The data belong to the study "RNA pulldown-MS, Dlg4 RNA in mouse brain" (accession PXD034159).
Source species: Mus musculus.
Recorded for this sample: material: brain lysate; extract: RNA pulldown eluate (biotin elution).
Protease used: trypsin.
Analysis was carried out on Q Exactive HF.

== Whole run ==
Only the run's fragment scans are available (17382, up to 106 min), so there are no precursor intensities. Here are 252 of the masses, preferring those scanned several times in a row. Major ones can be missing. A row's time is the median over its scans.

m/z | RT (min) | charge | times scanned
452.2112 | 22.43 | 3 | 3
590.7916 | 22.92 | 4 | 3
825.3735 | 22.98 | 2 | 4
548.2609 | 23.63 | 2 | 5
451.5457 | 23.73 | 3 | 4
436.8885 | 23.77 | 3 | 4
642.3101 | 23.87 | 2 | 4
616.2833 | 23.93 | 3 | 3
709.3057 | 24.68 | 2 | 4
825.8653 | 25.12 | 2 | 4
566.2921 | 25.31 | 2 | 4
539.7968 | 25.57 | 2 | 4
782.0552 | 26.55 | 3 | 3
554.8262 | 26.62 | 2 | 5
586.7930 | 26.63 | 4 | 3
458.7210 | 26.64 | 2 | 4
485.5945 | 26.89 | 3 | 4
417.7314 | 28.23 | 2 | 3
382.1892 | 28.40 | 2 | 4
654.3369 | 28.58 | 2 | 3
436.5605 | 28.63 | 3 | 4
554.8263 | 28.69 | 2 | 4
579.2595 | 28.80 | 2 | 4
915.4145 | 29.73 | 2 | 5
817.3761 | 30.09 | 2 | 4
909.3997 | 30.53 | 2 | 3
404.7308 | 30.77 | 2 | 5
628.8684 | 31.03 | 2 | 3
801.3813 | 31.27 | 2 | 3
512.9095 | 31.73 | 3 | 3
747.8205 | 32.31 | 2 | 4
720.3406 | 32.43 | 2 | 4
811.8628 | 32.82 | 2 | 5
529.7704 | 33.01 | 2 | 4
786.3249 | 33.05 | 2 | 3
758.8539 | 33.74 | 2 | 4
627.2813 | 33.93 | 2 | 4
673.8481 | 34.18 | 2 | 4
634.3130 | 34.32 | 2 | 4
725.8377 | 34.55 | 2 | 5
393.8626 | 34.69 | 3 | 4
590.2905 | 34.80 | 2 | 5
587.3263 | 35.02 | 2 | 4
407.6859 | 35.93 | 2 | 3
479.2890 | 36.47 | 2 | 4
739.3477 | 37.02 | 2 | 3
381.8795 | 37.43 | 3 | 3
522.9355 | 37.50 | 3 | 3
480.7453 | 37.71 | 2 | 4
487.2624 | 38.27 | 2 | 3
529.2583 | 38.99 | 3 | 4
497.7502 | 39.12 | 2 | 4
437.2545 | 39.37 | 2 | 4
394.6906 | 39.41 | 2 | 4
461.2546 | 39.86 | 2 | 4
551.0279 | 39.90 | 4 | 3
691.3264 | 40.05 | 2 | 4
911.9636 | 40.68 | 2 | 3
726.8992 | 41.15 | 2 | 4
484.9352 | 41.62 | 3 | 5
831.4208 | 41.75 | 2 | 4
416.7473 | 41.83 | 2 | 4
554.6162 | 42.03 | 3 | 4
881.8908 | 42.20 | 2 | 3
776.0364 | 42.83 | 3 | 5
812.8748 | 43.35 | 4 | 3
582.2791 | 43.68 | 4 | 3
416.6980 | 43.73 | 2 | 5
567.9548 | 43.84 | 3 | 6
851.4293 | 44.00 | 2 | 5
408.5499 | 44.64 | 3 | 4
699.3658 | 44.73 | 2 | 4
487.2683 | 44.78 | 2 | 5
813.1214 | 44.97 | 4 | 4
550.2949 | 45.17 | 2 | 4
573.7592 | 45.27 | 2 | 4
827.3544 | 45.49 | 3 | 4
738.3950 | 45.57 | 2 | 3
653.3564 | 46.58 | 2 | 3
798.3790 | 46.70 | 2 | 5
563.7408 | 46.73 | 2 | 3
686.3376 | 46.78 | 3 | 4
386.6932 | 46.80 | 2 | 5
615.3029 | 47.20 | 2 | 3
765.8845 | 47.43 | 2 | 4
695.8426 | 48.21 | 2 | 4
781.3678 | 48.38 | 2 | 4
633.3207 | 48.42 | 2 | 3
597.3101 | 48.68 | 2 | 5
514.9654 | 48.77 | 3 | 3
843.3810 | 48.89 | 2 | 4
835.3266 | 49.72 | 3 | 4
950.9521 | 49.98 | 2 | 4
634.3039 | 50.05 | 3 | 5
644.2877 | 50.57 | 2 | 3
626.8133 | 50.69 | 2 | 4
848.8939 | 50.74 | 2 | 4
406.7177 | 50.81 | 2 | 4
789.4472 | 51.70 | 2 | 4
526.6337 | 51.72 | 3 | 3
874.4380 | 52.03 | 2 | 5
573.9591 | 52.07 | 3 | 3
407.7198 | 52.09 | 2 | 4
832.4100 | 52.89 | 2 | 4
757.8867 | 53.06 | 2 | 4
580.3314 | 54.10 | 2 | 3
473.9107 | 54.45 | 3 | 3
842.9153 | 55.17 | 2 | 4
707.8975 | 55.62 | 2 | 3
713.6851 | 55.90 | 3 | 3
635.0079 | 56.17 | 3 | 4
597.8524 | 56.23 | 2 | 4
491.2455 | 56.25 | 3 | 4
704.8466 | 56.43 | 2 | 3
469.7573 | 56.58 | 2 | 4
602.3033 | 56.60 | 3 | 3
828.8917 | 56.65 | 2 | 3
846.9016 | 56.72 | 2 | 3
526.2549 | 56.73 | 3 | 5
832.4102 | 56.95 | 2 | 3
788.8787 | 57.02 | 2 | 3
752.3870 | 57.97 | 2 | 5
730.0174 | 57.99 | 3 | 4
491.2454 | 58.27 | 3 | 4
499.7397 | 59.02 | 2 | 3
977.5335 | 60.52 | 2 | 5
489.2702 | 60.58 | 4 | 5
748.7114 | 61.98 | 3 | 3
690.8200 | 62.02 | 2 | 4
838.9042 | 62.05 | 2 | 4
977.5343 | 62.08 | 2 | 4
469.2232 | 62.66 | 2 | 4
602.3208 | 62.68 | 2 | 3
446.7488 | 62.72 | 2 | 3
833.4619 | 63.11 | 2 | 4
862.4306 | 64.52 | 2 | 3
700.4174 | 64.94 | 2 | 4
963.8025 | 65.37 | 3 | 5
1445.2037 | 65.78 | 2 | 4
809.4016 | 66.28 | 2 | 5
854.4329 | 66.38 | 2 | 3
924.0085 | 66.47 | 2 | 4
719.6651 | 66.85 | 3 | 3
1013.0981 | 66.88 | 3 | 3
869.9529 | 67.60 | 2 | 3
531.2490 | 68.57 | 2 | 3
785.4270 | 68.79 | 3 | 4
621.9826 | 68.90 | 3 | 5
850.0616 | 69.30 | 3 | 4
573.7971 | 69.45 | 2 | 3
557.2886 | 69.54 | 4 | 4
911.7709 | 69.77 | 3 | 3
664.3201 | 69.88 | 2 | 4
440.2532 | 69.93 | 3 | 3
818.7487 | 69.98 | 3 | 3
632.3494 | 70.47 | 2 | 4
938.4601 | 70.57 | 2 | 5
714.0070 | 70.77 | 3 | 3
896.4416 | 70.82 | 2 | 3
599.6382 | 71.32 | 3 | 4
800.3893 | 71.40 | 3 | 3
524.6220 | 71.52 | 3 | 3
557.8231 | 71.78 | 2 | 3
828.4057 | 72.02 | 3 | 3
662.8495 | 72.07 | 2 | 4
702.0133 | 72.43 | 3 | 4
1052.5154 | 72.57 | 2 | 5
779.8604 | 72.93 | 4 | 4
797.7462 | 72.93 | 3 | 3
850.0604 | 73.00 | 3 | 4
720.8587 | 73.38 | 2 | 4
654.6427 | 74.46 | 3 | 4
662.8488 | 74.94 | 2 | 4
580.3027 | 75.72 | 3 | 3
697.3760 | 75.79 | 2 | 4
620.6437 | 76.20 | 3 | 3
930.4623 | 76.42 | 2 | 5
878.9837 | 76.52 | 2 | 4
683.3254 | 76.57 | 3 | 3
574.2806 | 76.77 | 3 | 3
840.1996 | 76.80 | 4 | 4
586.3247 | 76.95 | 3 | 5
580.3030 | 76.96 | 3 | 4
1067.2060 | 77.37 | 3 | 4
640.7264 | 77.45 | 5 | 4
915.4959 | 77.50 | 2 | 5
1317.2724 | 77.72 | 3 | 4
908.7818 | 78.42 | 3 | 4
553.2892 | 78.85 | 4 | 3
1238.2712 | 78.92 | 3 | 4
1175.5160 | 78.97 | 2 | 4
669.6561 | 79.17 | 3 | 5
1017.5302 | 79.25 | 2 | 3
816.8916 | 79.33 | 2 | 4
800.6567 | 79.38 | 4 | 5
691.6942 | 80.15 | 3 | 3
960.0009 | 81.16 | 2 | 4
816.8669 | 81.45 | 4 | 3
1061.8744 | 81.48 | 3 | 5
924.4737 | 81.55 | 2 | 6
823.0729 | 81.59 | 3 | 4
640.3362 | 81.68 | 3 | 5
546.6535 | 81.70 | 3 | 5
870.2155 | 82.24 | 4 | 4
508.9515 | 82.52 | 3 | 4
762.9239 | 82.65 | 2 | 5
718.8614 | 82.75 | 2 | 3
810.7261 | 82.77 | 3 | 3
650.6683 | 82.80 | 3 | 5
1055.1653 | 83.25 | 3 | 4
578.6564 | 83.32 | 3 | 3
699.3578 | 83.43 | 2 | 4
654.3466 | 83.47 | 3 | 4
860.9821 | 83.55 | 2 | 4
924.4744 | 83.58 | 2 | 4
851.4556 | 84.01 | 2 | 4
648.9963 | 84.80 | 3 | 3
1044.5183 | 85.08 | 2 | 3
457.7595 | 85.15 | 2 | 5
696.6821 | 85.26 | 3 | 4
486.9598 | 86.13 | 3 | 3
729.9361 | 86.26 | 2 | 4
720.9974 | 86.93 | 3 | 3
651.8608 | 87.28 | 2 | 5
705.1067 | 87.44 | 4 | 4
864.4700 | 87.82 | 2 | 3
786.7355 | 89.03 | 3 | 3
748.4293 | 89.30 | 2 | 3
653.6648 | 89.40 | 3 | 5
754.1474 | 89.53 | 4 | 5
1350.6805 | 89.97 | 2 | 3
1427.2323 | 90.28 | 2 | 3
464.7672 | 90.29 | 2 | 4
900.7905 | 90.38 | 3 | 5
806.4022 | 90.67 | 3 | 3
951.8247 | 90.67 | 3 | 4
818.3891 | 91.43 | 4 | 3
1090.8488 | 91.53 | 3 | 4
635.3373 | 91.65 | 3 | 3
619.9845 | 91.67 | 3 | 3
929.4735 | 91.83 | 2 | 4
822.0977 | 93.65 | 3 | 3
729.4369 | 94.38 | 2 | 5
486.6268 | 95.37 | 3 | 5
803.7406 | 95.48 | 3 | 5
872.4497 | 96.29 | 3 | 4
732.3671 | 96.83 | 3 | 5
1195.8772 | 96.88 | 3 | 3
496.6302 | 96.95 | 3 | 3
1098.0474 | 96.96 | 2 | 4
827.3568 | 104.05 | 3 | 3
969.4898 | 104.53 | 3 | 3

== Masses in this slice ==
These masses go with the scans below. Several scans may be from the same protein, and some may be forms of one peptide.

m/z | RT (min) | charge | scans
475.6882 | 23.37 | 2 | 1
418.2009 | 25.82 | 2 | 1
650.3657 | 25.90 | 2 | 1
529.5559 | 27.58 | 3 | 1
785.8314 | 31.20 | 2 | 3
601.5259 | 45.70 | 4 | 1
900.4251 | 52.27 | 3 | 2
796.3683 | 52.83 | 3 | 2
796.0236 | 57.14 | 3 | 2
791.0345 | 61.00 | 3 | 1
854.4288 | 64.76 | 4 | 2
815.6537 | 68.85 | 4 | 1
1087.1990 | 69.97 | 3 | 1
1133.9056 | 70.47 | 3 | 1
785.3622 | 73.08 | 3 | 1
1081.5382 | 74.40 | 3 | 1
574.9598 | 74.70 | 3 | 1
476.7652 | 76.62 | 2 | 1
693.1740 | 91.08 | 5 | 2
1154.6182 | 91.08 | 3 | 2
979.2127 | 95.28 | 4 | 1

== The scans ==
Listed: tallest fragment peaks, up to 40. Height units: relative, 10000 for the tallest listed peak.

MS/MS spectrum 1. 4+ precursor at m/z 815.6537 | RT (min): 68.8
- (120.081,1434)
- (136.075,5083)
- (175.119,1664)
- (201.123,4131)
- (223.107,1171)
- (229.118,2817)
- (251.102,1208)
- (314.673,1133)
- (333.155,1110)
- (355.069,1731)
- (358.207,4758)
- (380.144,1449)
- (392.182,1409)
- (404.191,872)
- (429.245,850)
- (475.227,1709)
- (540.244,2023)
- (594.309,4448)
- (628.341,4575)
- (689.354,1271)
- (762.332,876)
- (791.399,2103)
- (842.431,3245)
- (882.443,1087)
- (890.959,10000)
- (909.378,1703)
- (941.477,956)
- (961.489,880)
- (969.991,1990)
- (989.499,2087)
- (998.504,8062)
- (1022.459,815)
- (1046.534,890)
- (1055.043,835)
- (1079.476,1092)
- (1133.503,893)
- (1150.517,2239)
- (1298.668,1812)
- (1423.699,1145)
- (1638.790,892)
Assignments:
358.21	y3+
429.25	y4+
842.43	y16++
890.96	y17++
594.31	y17+++
941.48	y18++
969.99	y19++
998.50	y20++
1055.04	y21++
333.16	b3+
404.19	b4+
475.23	b5+
909.38	b9+
1022.46	b10+
1079.48	b11+
1150.52	b12+
882.44	y17-NH3++
989.50	y20-H2O++
1046.53	y21-NH3++
120.08	imm F
Putative IDs:
1. FGQAATM(+15.99)EGIGAIGGTPPAFNRPAPGAEFAPNK picked at isotope +1, probability 90%

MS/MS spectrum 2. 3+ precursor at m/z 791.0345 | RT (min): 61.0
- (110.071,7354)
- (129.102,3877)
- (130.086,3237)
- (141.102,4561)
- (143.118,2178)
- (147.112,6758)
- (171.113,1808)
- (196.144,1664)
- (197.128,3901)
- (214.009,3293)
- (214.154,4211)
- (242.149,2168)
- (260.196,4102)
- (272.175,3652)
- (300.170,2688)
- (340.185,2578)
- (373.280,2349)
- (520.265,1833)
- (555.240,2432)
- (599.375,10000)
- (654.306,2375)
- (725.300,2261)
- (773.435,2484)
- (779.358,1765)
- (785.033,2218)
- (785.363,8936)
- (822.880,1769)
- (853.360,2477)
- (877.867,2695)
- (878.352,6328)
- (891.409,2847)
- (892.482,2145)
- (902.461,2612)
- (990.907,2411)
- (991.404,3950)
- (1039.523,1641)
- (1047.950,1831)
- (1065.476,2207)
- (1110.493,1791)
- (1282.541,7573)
Assignments:
147.11	y1+
260.20	y2+
373.28	y3+
599.38	y5+
902.46	y8+
1039.52	y9+
520.27	y9++
779.36	y13++
822.88	y14++
891.41	y15++
1065.48	y18++
242.15	b2+
129.10	y1-H2O+
130.09	y1-NH3+
877.87	b15-H2O++
878.35	b15-NH3++
990.91	b17-H2O++
991.40	b17-NH3++
1047.95	b18-NH3++
214.15	a2+
785.03	precursor-H2O+++
785.36	precursor-NH3+++
340.19	internal-PEL
110.07	imm H
Putative IDs:
1. QLNSFHSVMC(+57.02)QHGMDPELIK, probability 99%

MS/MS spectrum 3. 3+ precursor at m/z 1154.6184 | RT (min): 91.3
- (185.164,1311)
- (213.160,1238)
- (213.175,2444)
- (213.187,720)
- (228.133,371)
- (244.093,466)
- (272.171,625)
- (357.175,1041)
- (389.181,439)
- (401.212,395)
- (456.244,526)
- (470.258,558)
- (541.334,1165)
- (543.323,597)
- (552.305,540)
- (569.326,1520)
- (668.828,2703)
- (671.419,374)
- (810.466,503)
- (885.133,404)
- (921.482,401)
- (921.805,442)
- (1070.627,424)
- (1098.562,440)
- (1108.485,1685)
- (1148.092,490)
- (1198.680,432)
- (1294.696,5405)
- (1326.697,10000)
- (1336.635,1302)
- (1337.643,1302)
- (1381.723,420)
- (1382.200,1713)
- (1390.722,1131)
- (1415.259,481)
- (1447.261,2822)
Assignments:
543.32	y5+
272.17	y5++
671.42	y6+
1070.63	y11+
1198.68	y12+
1098.56	y21++
1148.09	y22++
1326.70	y25++
1390.72	y26++
1447.26	y27++
213.16	b2+
456.24	b4+
569.33	b5+
810.47	b7+
1294.70	y25-CH4SO++
1381.72	y26-H2O++
1382.20	y26-NH3++
1415.26	y27-CH4SO++
552.31	b5-NH3+
185.16	a2+
541.33	a5+
228.13	internal-NI
244.09	internal-EN
357.18	internal-LEN
389.18	internal-SGML
470.26	internal-LENI
Putative IDs:
1. VLENILQPM(+15.99)IVSGMLEHETIQGVSGVKPTGLR, probability 80%
2. VLENILQPMIVSGM(+15.99)LEHETIQGVSGVKPTGLR, probability 10%

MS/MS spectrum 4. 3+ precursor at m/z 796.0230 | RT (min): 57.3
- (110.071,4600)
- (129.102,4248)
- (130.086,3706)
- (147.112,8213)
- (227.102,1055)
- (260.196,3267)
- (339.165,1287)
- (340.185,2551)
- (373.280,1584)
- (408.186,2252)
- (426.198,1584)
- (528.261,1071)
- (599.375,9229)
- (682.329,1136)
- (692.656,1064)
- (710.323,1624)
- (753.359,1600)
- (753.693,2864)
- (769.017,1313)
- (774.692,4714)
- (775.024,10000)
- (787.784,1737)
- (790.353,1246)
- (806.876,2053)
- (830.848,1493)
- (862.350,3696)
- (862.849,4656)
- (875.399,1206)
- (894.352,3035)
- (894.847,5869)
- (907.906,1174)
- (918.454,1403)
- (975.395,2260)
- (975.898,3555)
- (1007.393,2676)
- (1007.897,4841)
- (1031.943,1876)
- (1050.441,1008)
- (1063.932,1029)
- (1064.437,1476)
Relative to scan 2, the neutral mass is about 14.97 Da heavier. Recurring here: that scan's y1+, y2+, y3+ and y5+.
Assignments:
147.11	y1+
260.20	y2+
373.28	y3+
599.38	y5+
918.45	y8+
528.26	y9++
339.17	b3+
426.20	b4+
710.32	b6+
894.35	b15++
1007.39	b17++
1063.93	b18++
129.10	y1-H2O+
130.09	y1-NH3+
408.19	b4-H2O+
682.33	a6+
774.69	precursor-CH4SO+++
790.35	precursor-NH3+++
227.10	internal-PE
340.19	internal-PEL
110.07	imm H
775.02	precursor-CH4SO+++ isotope
894.85	b15++ isotope
1007.90	b17++ isotope
1064.44	b18++ isotope
Putative IDs:
1. (-17.03)-QLNSFHSVM(+15.99)C(+57.02)QHGM(+15.99)DPELIK, probability 90%

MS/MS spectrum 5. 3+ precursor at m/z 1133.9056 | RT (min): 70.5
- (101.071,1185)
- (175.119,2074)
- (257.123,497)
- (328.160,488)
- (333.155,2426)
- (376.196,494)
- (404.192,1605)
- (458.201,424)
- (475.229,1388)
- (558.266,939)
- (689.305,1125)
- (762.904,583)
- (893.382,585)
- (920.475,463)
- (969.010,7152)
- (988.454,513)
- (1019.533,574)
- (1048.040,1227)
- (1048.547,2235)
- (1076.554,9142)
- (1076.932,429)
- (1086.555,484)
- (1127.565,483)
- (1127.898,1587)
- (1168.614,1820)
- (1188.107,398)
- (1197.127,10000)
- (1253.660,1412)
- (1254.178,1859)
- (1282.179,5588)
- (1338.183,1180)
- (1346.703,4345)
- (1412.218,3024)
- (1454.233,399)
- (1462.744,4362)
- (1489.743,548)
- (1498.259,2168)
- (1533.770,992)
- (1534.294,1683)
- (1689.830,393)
Assignments:
175.12	y1+
762.90	y14++
920.48	y17++
969.01	y18++
1019.53	y19++
1048.04	y20++
1076.55	y21++
1168.61	y23++
1197.13	y24++
1253.66	y25++
1282.18	y26++
1346.70	y27++
1412.22	y28++
1462.74	y29++
1498.26	y30++
1533.77	y31++
333.16	b3+
404.19	b4+
475.23	b5+
893.38	b9+
1338.18	y27-NH3++
1454.23	y29-NH3++
1489.74	y30-NH3++
458.20	b5-NH3+
558.27	b6-H2O+
689.31	b7-H2O+
988.45	b10-H2O+
376.20	a4+
1127.57	precursor-H2O+++
1127.90	precursor-NH3+++
257.12	internal-GQA
328.16	internal-GQAA
101.07	imm Q
1048.55	y20++ isotope
Putative IDs:
1. FGQAATMEGIGAIGGTPPAFNRPAPGAEFAPNKR picked at isotope +1, probability 90%

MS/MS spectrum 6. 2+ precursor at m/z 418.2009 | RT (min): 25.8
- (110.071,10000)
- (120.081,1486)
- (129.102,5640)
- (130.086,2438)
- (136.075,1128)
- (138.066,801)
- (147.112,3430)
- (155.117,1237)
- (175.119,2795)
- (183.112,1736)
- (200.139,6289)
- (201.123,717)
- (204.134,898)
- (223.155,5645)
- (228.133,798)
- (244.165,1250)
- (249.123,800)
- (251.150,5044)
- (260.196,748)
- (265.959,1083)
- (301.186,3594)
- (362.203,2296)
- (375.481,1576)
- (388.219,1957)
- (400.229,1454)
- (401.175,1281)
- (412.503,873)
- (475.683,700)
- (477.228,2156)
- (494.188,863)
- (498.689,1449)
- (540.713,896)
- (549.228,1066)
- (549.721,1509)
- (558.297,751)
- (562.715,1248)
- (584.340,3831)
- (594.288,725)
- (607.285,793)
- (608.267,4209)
Assignments:
147.11	y1+
362.20	y4+
477.23	y5+
608.27	y6+
228.13	b2+
129.10	y1-H2O+
130.09	y1-NH3+
201.12	y2-NH3+
200.14	a2+
Putative IDs:
1. NLMN(+0.98)SGAK, probability 99%

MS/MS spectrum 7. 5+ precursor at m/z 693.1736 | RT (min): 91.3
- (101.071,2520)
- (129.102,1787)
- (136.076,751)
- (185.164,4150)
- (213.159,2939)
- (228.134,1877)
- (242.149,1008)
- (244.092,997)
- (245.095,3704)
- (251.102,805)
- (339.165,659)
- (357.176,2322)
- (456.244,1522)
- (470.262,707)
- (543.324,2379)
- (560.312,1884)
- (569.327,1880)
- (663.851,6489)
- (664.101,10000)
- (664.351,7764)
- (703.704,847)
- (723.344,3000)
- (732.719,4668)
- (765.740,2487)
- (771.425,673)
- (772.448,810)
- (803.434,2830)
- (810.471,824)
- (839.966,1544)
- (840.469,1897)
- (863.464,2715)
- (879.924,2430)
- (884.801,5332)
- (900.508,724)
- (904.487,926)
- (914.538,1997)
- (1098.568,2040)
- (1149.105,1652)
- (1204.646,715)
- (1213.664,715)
Assignments:
543.32	y5+
914.54	y9+
771.43	y15++
839.97	y16++
560.31	y16+++
904.49	y17++
703.70	y20+++
1098.57	y21++
732.72	y21+++
765.74	y22+++
1204.65	y23++
803.43	y23+++
884.80	y25+++
213.16	b2+
456.24	b4+
569.33	b5+
810.47	b7+
185.16	a2+
228.13	internal-NI
242.15	internal-LQ
244.09	internal-EN
245.10	internal-PM(+15.99)
339.17	internal-LEN-H2O
357.18	internal-LEN
470.26	internal-LENI
101.07	imm Q
840.47	y16++ isotope
Putative IDs:
1. VLENILQPM(+15.99)IVSGMLEHETIQGVSGVKPTGLR, probability 90%

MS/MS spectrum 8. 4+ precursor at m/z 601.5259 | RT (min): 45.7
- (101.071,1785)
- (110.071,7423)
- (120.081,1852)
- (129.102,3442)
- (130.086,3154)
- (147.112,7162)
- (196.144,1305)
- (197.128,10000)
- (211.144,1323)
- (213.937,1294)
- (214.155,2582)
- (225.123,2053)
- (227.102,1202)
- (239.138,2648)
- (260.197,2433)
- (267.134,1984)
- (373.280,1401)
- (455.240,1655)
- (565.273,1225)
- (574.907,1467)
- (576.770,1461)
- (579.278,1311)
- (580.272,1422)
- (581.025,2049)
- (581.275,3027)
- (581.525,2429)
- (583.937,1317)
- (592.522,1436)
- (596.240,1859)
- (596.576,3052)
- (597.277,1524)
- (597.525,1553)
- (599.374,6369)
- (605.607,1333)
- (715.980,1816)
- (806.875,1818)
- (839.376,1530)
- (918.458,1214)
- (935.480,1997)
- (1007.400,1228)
Against scan 4, this peptide measures about 17.03 Da heavier. Shared peaks include that scan's y1+, y2+, y3+, y5+ and y8+.
Assignments:
147.11	y1+
260.20	y2+
373.28	y3+
599.37	y5+
918.46	y8+
129.10	y1-H2O+
130.09	y1-NH3+
225.12	b2-NH3+
1007.40	b17-NH3++
101.07	a1+
214.16	a2+
227.10	internal-PE
110.07	imm H
120.08	imm F
Putative IDs:
1. QLNSFHSVM(+15.99)C(+57.02)QHGM(+15.99)DPELIK, probability 90%

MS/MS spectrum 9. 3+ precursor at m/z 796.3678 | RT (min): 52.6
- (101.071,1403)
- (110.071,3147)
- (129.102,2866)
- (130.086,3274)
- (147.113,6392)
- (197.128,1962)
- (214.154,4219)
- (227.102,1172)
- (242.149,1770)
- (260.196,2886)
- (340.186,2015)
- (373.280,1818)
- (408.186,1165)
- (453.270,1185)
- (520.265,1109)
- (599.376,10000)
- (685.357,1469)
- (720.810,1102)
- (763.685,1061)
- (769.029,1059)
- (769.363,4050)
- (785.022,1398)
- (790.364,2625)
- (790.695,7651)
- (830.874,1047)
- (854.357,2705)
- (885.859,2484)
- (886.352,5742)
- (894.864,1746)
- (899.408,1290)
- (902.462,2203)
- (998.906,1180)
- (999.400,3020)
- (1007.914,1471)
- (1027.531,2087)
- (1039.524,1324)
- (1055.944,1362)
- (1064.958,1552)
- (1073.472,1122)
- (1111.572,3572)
Against scan 8, this peptide measures about 15.99 Da lighter. Shared peaks include scan 8's y1+, y2+, y3+ and y5+. Shifted by that mass: that scan's y8+ to 902.46.
Assignments:
147.11	y1+
260.20	y2+
373.28	y3+
599.38	y5+
902.46	y8+
1039.52	y9+
520.27	y9++
830.87	y14++
899.41	y15++
1073.47	y18++
242.15	b2+
894.86	b15++
1007.91	b17++
129.10	y1-H2O+
130.09	y1-NH3+
1064.96	y18-NH3++
885.86	b15-H2O++
886.35	b15-NH3++
998.91	b17-H2O++
999.40	b17-NH3++
1055.94	b18-NH3++
101.07	a1+
214.15	a2+
790.36	precursor-H2O+++
790.70	precursor-NH3+++
227.10	internal-PE
340.19	internal-PEL
453.27	internal-PELI
110.07	imm H
Putative IDs:
1. QLNSFHSVM(+15.99)C(+57.02)QHGMDPELIK, probability 90%

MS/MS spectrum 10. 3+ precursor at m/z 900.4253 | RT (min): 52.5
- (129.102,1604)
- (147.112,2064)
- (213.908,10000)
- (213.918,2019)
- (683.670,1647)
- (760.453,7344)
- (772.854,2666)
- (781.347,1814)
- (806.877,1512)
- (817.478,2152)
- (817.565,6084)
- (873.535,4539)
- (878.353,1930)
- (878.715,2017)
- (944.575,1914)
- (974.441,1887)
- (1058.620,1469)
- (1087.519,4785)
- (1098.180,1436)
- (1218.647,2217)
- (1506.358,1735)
Assignments:
147.11	y1+
760.45	y7+
873.54	y8+
944.58	y9+
1058.62	y10+
1218.65	y11+
806.88	y14++
781.35	y21+++
129.10	b2++
974.44	b9+
1087.52	b10+
878.35	b15++
Putative IDs:
1. KKTDDDAEAIC(+57.02)SM(+15.99)C(+57.02)NALTTAQIVK, probability 90%

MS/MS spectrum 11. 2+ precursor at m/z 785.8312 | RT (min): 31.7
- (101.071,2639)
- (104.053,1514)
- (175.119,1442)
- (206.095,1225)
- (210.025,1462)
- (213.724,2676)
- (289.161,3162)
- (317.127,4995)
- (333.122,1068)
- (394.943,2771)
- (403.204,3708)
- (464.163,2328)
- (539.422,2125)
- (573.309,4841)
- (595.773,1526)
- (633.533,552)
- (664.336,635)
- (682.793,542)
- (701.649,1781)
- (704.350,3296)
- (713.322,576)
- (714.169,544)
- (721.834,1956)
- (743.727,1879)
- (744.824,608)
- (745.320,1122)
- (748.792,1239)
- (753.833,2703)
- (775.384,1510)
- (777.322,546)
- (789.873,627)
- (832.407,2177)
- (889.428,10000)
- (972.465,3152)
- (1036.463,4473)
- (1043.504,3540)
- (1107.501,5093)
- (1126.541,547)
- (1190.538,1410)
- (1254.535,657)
Assignments:
175.12	y1+
289.16	y2+
403.20	y3+
573.31	y5+
704.35	y6+
775.38	y7+
832.41	y8+
889.43	y9+
1036.46	y10+
1107.50	y11+
1254.54	y12+
317.13	b3+
464.16	b4+
972.47	y10-CH4SO+
1043.50	y11-CH4SO+
1190.54	y12-CH4SO+
753.83	precursor-CH4SO++
777.32	precursor-NH3++
333.12	internal-GQM(+15.99)
101.07	imm Q
104.05	imm M
Putative IDs:
1. MGQM(+15.99)AM(+15.99)GGAMGINNR, probability 98%

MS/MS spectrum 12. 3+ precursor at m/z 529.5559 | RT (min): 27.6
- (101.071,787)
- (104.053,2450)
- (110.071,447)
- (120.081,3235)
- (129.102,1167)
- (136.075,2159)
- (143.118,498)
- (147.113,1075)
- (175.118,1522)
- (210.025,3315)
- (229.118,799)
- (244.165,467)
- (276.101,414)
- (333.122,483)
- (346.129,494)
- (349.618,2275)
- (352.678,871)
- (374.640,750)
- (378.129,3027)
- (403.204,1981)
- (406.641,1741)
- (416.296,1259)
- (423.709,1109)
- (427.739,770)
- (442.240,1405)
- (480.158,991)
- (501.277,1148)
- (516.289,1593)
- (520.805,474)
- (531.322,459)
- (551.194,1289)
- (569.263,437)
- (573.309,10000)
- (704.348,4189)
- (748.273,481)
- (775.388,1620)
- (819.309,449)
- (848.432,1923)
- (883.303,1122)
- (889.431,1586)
Against scan 11, this peptide measures about 16.00 Da heavier. Recurring here: scan 11's y1+, y3+, y5+, y6+, y7+ and y9+. Shifted by that mass: scan 11's b4+ to 480.16.
Assignments:
175.12	y1+
403.20	y3+
516.29	y4+
573.31	y5+
704.35	y6+
352.68	y6++
775.39	y7+
889.43	y9+
480.16	b4+
551.19	b5+
883.30	b9+
748.27	b8-CH4SO+
819.31	b9-CH4SO+
276.10	internal-AM(+15.99)G
333.12	internal-AM(+15.99)GG
101.07	imm Q
104.05	imm M
Putative IDs:
1. M(+31.99)GQMAM(+15.99)GGAMGINNR, probability 65%
2. MGQM(+31.99)AM(+15.99)GGAMGINNR, probability 25%

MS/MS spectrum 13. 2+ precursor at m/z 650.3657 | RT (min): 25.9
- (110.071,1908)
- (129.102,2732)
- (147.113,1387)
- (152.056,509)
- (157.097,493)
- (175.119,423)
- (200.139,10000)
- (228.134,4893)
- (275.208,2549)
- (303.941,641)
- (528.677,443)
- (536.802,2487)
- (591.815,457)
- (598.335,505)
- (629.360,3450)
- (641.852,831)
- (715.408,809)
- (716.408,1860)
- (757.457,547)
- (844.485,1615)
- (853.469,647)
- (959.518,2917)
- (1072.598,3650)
Assignments:
147.11	y1+
275.21	y2+
629.36	y6+
757.46	y7+
844.49	y8+
959.52	y9+
1072.60	y10+
536.80	y10++
228.13	b2+
129.10	y1-H2O+
200.14	a2+
641.85	precursor-NH3++
Putative IDs:
1. NILDSKPAAN(+0.98)KK, probability 95%

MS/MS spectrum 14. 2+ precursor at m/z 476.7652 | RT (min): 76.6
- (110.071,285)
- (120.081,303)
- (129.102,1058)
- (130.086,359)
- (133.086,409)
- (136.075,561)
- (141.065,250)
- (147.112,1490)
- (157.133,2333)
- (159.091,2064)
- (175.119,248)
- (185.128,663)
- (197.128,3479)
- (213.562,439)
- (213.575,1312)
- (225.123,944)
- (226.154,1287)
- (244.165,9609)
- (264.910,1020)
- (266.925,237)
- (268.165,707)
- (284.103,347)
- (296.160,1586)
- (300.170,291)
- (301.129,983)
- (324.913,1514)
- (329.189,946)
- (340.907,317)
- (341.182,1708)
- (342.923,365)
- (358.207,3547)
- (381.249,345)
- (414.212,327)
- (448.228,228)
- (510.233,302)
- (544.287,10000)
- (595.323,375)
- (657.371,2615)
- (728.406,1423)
Assignments:
147.11	y1+
244.17	y2+
358.21	y3+
544.29	y4+
657.37	y5+
329.19	y5++
728.41	y6+
225.12	b2+
296.16	b3+
595.32	b5+
129.10	y1-H2O+
130.09	y1-NH3+
226.15	y2-H2O+
341.18	y3-NH3+
197.13	a2+
268.17	a3+
157.13	internal-LA-CO
185.13	internal-LA
300.17	internal-LW
301.13	internal-WN
414.21	internal-LWN
159.09	imm W
Putative IDs:
1. (-17.03)-QLALWNPK, probability 99%

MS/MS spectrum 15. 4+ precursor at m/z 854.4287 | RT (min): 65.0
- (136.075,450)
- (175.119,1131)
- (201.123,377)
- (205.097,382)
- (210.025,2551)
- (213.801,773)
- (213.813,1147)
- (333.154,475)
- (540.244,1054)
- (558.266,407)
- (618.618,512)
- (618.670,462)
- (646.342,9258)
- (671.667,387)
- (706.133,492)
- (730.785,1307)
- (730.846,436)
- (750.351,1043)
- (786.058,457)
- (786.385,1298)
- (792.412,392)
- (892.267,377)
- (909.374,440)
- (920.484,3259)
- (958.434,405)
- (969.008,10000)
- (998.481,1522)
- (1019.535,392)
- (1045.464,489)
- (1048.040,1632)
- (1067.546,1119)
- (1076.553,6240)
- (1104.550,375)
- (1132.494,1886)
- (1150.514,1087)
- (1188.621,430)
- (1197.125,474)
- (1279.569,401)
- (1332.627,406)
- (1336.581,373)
Assignments:
175.12	y1+
920.48	y17++
969.01	y18++
646.34	y18+++
1019.54	y19++
1048.04	y20++
1076.55	y21++
1197.13	y24++
205.10	b2+
333.15	b3+
909.37	b9+
1150.51	b12+
1067.55	y21-H2O++
1188.62	y24-NH3++
558.27	b6-H2O+
Putative IDs:
1. FGQAATM(+15.99)EGIGAIGGTPPAFNRPAPGAEFAPNKR, probability 90%

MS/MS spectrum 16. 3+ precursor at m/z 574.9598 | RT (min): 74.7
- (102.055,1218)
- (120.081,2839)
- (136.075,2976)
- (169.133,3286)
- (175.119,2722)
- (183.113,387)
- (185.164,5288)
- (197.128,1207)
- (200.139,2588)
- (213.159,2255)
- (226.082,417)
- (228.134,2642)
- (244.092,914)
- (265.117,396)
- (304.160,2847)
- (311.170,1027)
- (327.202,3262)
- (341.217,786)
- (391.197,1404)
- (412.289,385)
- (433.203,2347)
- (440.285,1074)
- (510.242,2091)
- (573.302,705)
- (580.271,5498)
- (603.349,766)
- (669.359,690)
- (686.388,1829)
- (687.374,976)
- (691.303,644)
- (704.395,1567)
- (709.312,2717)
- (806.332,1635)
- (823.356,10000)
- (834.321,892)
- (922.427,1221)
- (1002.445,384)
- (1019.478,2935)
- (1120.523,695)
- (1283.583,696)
Assignments:
175.12	y1+
304.16	y2+
433.20	y3+
580.27	y4+
709.31	y5+
823.36	y6+
922.43	y7+
1019.48	y8+
510.24	y8++
1120.52	y9+
1283.58	y10+
213.16	b2+
327.20	b3+
440.29	b4+
603.35	b5+
704.40	b6+
691.30	y5-H2O+
806.33	y6-NH3+
1002.45	y8-NH3+
686.39	b6-H2O+
687.37	b6-NH3+
185.16	a2+
412.29	a4+
169.13	internal-PV-CO
197.13	internal-PV
200.14	internal-LN-CO
226.08	internal-NE-H2O
228.13	internal-LN
244.09	internal-NE
265.12	internal-YT
311.17	internal-PVN
341.22	internal-LNL
391.20	internal-NLY
102.06	imm E
120.08	imm F
136.08	imm Y
Putative IDs:
1. VLNLYTPVNEFEER, probability 99%

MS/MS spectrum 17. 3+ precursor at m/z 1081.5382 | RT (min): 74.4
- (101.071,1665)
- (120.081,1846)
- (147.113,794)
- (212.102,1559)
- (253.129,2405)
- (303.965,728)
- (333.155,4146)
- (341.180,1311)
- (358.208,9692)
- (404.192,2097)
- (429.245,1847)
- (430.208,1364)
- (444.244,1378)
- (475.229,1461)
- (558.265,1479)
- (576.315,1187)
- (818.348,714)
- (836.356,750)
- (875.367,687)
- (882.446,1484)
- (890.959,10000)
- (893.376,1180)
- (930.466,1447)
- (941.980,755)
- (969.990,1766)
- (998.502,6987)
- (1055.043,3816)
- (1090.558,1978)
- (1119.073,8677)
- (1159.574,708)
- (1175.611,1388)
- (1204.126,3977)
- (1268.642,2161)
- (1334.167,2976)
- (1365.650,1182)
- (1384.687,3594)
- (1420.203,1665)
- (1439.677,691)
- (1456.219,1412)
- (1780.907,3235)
Assignments:
147.11	y1+
358.21	y3+
429.25	y4+
576.32	y5+
930.47	y9+
1780.91	y17+
890.96	y17++
969.99	y19++
998.50	y20++
1055.04	y21++
1090.56	y22++
1119.07	y23++
1175.61	y24++
1204.13	y25++
1268.64	y26++
1384.69	y28++
1420.20	y29++
333.16	b3+
404.19	b4+
475.23	b5+
836.36	b8+
893.38	b9+
341.18	y3-NH3+
882.45	y17-NH3++
558.27	b6-H2O+
818.35	b8-H2O+
875.37	b9-H2O+
212.10	internal-PN
430.21	internal-PAFN
101.07	imm Q
120.08	imm F
Putative IDs:
1. FGQAATMEGIGAIGGTPPAFNRPAPGAEFAPNK, probability 99%

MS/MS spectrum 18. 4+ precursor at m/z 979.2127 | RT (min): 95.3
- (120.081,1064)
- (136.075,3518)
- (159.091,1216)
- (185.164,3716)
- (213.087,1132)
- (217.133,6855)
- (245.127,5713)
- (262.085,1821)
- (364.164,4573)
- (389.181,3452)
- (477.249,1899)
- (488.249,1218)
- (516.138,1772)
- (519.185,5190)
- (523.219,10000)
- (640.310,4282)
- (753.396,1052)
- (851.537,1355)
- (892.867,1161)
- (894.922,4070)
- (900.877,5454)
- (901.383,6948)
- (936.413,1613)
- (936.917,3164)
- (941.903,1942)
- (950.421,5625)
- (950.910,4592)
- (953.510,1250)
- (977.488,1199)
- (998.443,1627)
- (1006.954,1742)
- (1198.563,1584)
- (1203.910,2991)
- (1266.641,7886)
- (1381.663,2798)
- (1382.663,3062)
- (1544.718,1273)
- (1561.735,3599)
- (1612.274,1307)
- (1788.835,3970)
Assignments:
364.16	y3+
477.25	y4+
640.31	y5+
753.40	y6+
953.51	y8+
1266.64	y11+
1381.66	y12+
1544.72	y13+
1788.84	y15+
894.92	y15++
262.09	b2+
519.19	b4+
900.88	b16++
950.42	b17++
1006.95	b18++
941.90	b17-NH3++
998.44	b18-NH3++
213.09	internal-DP
217.13	internal-PF-CO
245.13	internal-PF
523.22	internal-PFYD
120.08	imm F
136.08	imm Y
901.38	b16++ isotope
1382.66	y12+ isotope
Putative IDs:
1. NM(+15.99)QEPIALHEM(+15.99)DTSNGVLLPFYDPDTSIIYLC(+57.02)GK, probability 90%

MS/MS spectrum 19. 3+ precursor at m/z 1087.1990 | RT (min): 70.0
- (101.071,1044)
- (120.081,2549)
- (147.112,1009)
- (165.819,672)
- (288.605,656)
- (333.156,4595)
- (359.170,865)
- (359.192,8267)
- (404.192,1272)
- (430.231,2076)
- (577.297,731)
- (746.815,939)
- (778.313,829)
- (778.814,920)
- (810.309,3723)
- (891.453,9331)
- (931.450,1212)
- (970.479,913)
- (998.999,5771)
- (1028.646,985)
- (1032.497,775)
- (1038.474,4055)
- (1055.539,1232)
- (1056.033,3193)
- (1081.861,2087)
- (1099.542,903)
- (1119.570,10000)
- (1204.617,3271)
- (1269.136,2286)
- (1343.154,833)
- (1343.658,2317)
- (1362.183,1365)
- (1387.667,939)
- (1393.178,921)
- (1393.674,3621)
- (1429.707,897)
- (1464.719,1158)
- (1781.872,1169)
Against scan 17, this peptide measures about 16.98 Da heavier. The peaks in common include that scan's b3+, b4+ and y1+. Shifted by that mass, divided by the ion's charge: that scan's y28++ to 1393.18.
Assignments:
147.11	y1+
359.19	y3+
430.23	y4+
577.30	y5+
931.45	y9+
1099.54	y11+
1781.87	y17+
891.45	y17++
970.48	y19++
999.00	y20++
1055.54	y21++
1119.57	y23++
1204.62	y25++
1269.14	y26++
1393.18	y28++
333.16	b3+
404.19	b4+
101.07	imm Q
120.08	imm F
Putative IDs:
1. FGQAATM(+15.99)EGIGAIGGTPPAFNRPAPGAEFAPN(+0.98)K, probability 98%

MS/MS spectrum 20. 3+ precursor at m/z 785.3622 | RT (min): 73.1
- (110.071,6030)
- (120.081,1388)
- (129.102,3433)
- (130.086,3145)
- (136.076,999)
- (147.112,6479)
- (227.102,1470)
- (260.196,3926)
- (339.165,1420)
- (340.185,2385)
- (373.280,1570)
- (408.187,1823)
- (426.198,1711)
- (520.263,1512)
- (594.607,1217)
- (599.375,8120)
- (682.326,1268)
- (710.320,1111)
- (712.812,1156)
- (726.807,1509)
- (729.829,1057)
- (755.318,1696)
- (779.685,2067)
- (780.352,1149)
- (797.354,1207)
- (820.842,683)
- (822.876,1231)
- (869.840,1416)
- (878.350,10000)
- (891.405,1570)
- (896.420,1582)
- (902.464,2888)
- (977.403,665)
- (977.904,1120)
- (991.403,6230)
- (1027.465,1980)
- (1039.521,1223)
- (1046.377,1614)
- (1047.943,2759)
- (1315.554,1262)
Against scan 2, the neutral mass is about 17.02 Da lighter. The peaks in common include scan 2's y2+, y3+, y5+, y8+, y9+, y9++, y14++ and y15++.
Assignments:
147.11	y1+
260.20	y2+
373.28	y3+
599.38	y5+
902.46	y8+
1039.52	y9+
520.26	y9++
729.83	y12++
822.88	y14++
891.41	y15++
339.17	b3+
426.20	b4+
710.32	b6+
797.35	b7+
896.42	b8+
1027.47	b9+
1315.55	b11+
726.81	b12++
755.32	b13++
820.84	b14++
878.35	b15++
991.40	b17++
1047.94	b18++
129.10	y1-H2O+
130.09	y1-NH3+
408.19	b4-H2O+
869.84	b15-NH3++
682.33	a6+
779.69	precursor-NH3+++
227.10	internal-PE
340.19	internal-PEL
110.07	imm H
120.08	imm F
Putative IDs:
1. (-17.03)-QLNSFHSVMC(+57.02)QHGMDPELIK, probability 99%

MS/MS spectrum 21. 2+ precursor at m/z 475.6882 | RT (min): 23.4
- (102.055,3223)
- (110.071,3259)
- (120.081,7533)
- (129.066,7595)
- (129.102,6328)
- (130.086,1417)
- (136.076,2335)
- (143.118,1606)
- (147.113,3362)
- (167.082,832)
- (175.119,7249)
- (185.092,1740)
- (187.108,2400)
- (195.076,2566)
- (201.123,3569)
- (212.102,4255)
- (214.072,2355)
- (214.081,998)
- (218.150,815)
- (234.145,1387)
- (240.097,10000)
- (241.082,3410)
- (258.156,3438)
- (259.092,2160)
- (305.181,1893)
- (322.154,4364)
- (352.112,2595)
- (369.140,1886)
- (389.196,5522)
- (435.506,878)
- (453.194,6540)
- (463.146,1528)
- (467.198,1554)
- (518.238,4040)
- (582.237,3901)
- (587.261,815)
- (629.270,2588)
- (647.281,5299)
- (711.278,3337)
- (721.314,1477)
Assignments:
175.12	y1+
322.15	y2+
453.19	y3+
582.24	y4+
711.28	y5+
240.10	b2+
369.14	b3+
258.16	y2-CH4SO+
389.20	y3-CH4SO+
518.24	y4-CH4SO+
647.28	y5-CH4SO+
352.11	b3-NH3+
212.10	a2+
102.06	imm E
Putative IDs:
1. (-17.03)-QQEEMM(+15.99)R, probability 95%
2. (-17.03)-QQEEM(+15.99)MR, probability 5%

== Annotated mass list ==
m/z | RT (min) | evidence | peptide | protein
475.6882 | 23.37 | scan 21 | (-17.03)-QQEEMM(+15.99)R (site uncertain) | Nono
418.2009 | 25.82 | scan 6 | NLMN(+0.98)SGAK | Myo5a
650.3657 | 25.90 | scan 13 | NILDSKPAAN(+0.98)KK | Coro1c
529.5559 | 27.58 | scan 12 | M(+31.99)GQMAM(+15.99)GGAMGINNR (site uncertain) | Nono
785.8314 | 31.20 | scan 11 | MGQM(+15.99)AM(+15.99)GGAMGINNR | Nono
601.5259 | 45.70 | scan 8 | QLNSFHSVM(+15.99)C(+57.02)QHGM(+15.99)DPELIK | Myo5a
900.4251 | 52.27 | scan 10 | KKTDDDAEAIC(+57.02)SM(+15.99)C(+57.02)NALTTAQIVK | Myo5a
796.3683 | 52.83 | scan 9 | QLNSFHSVM(+15.99)C(+57.02)QHGMDPELIK | Myo5a
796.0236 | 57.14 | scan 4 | (-17.03)-QLNSFHSVM(+15.99)C(+57.02)QHGM(+15.99)DPELIK | Myo5a
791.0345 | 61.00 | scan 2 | QLNSFHSVMC(+57.02)QHGMDPELIK | Myo5a
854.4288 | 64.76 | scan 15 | FGQAATM(+15.99)EGIGAIGGTPPAFNRPAPGAEFAPNKR | Nono
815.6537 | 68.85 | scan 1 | FGQAATM(+15.99)EGIGAIGGTPPAFNRPAPGAEFAPNK picked at isotope +1 | Nono
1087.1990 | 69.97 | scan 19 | FGQAATM(+15.99)EGIGAIGGTPPAFNRPAPGAEFAPN(+0.98)K | Nono
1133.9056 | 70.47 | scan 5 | FGQAATMEGIGAIGGTPPAFNRPAPGAEFAPNKR picked at isotope +1 | Nono
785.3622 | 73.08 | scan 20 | (-17.03)-QLNSFHSVMC(+57.02)QHGMDPELIK | Myo5a
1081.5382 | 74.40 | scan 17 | FGQAATMEGIGAIGGTPPAFNRPAPGAEFAPNK | Nono
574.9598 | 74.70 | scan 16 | VLNLYTPVNEFEER | Myo5a
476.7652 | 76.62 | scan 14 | (-17.03)-QLALWNPK | Coro1c
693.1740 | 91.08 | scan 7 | VLENILQPM(+15.99)IVSGMLEHETIQGVSGVKPTGLR | Myo5a
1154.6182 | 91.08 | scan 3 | VLENILQPM(+15.99)IVSGMLEHETIQGVSGVKPTGLR (site uncertain) | Myo5a
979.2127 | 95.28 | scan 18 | NM(+15.99)QEPIALHEM(+15.99)DTSNGVLLPFYDPDTSIIYLC(+57.02)GK | Coro1c

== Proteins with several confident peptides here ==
- Scans 1, 5, 11, 12, 15, 17, 19 and 21: 4 peptides of Non-POU domain-containing octamer-binding protein (Nono, Q99K48). These scans cover residues 360-366, 386-400 and 437-470 of its 473 residues.
- Scans 2, 3, 4, 6, 7, 8, 9, 10, 16 and 20: 5 peptides of Unconventional myosin-Va (Myo5a, Q99104). These scans cover residues 1614-1645, 1665-1684, 1732-1739 and 1756-1793 of its 1853 residues.
- Scans 13, 14 and 18: 3 peptides of Coronin-1C (Coro1c, Q9WUM4). These scans cover residues 244-285 and 408-419 of its 474 residues.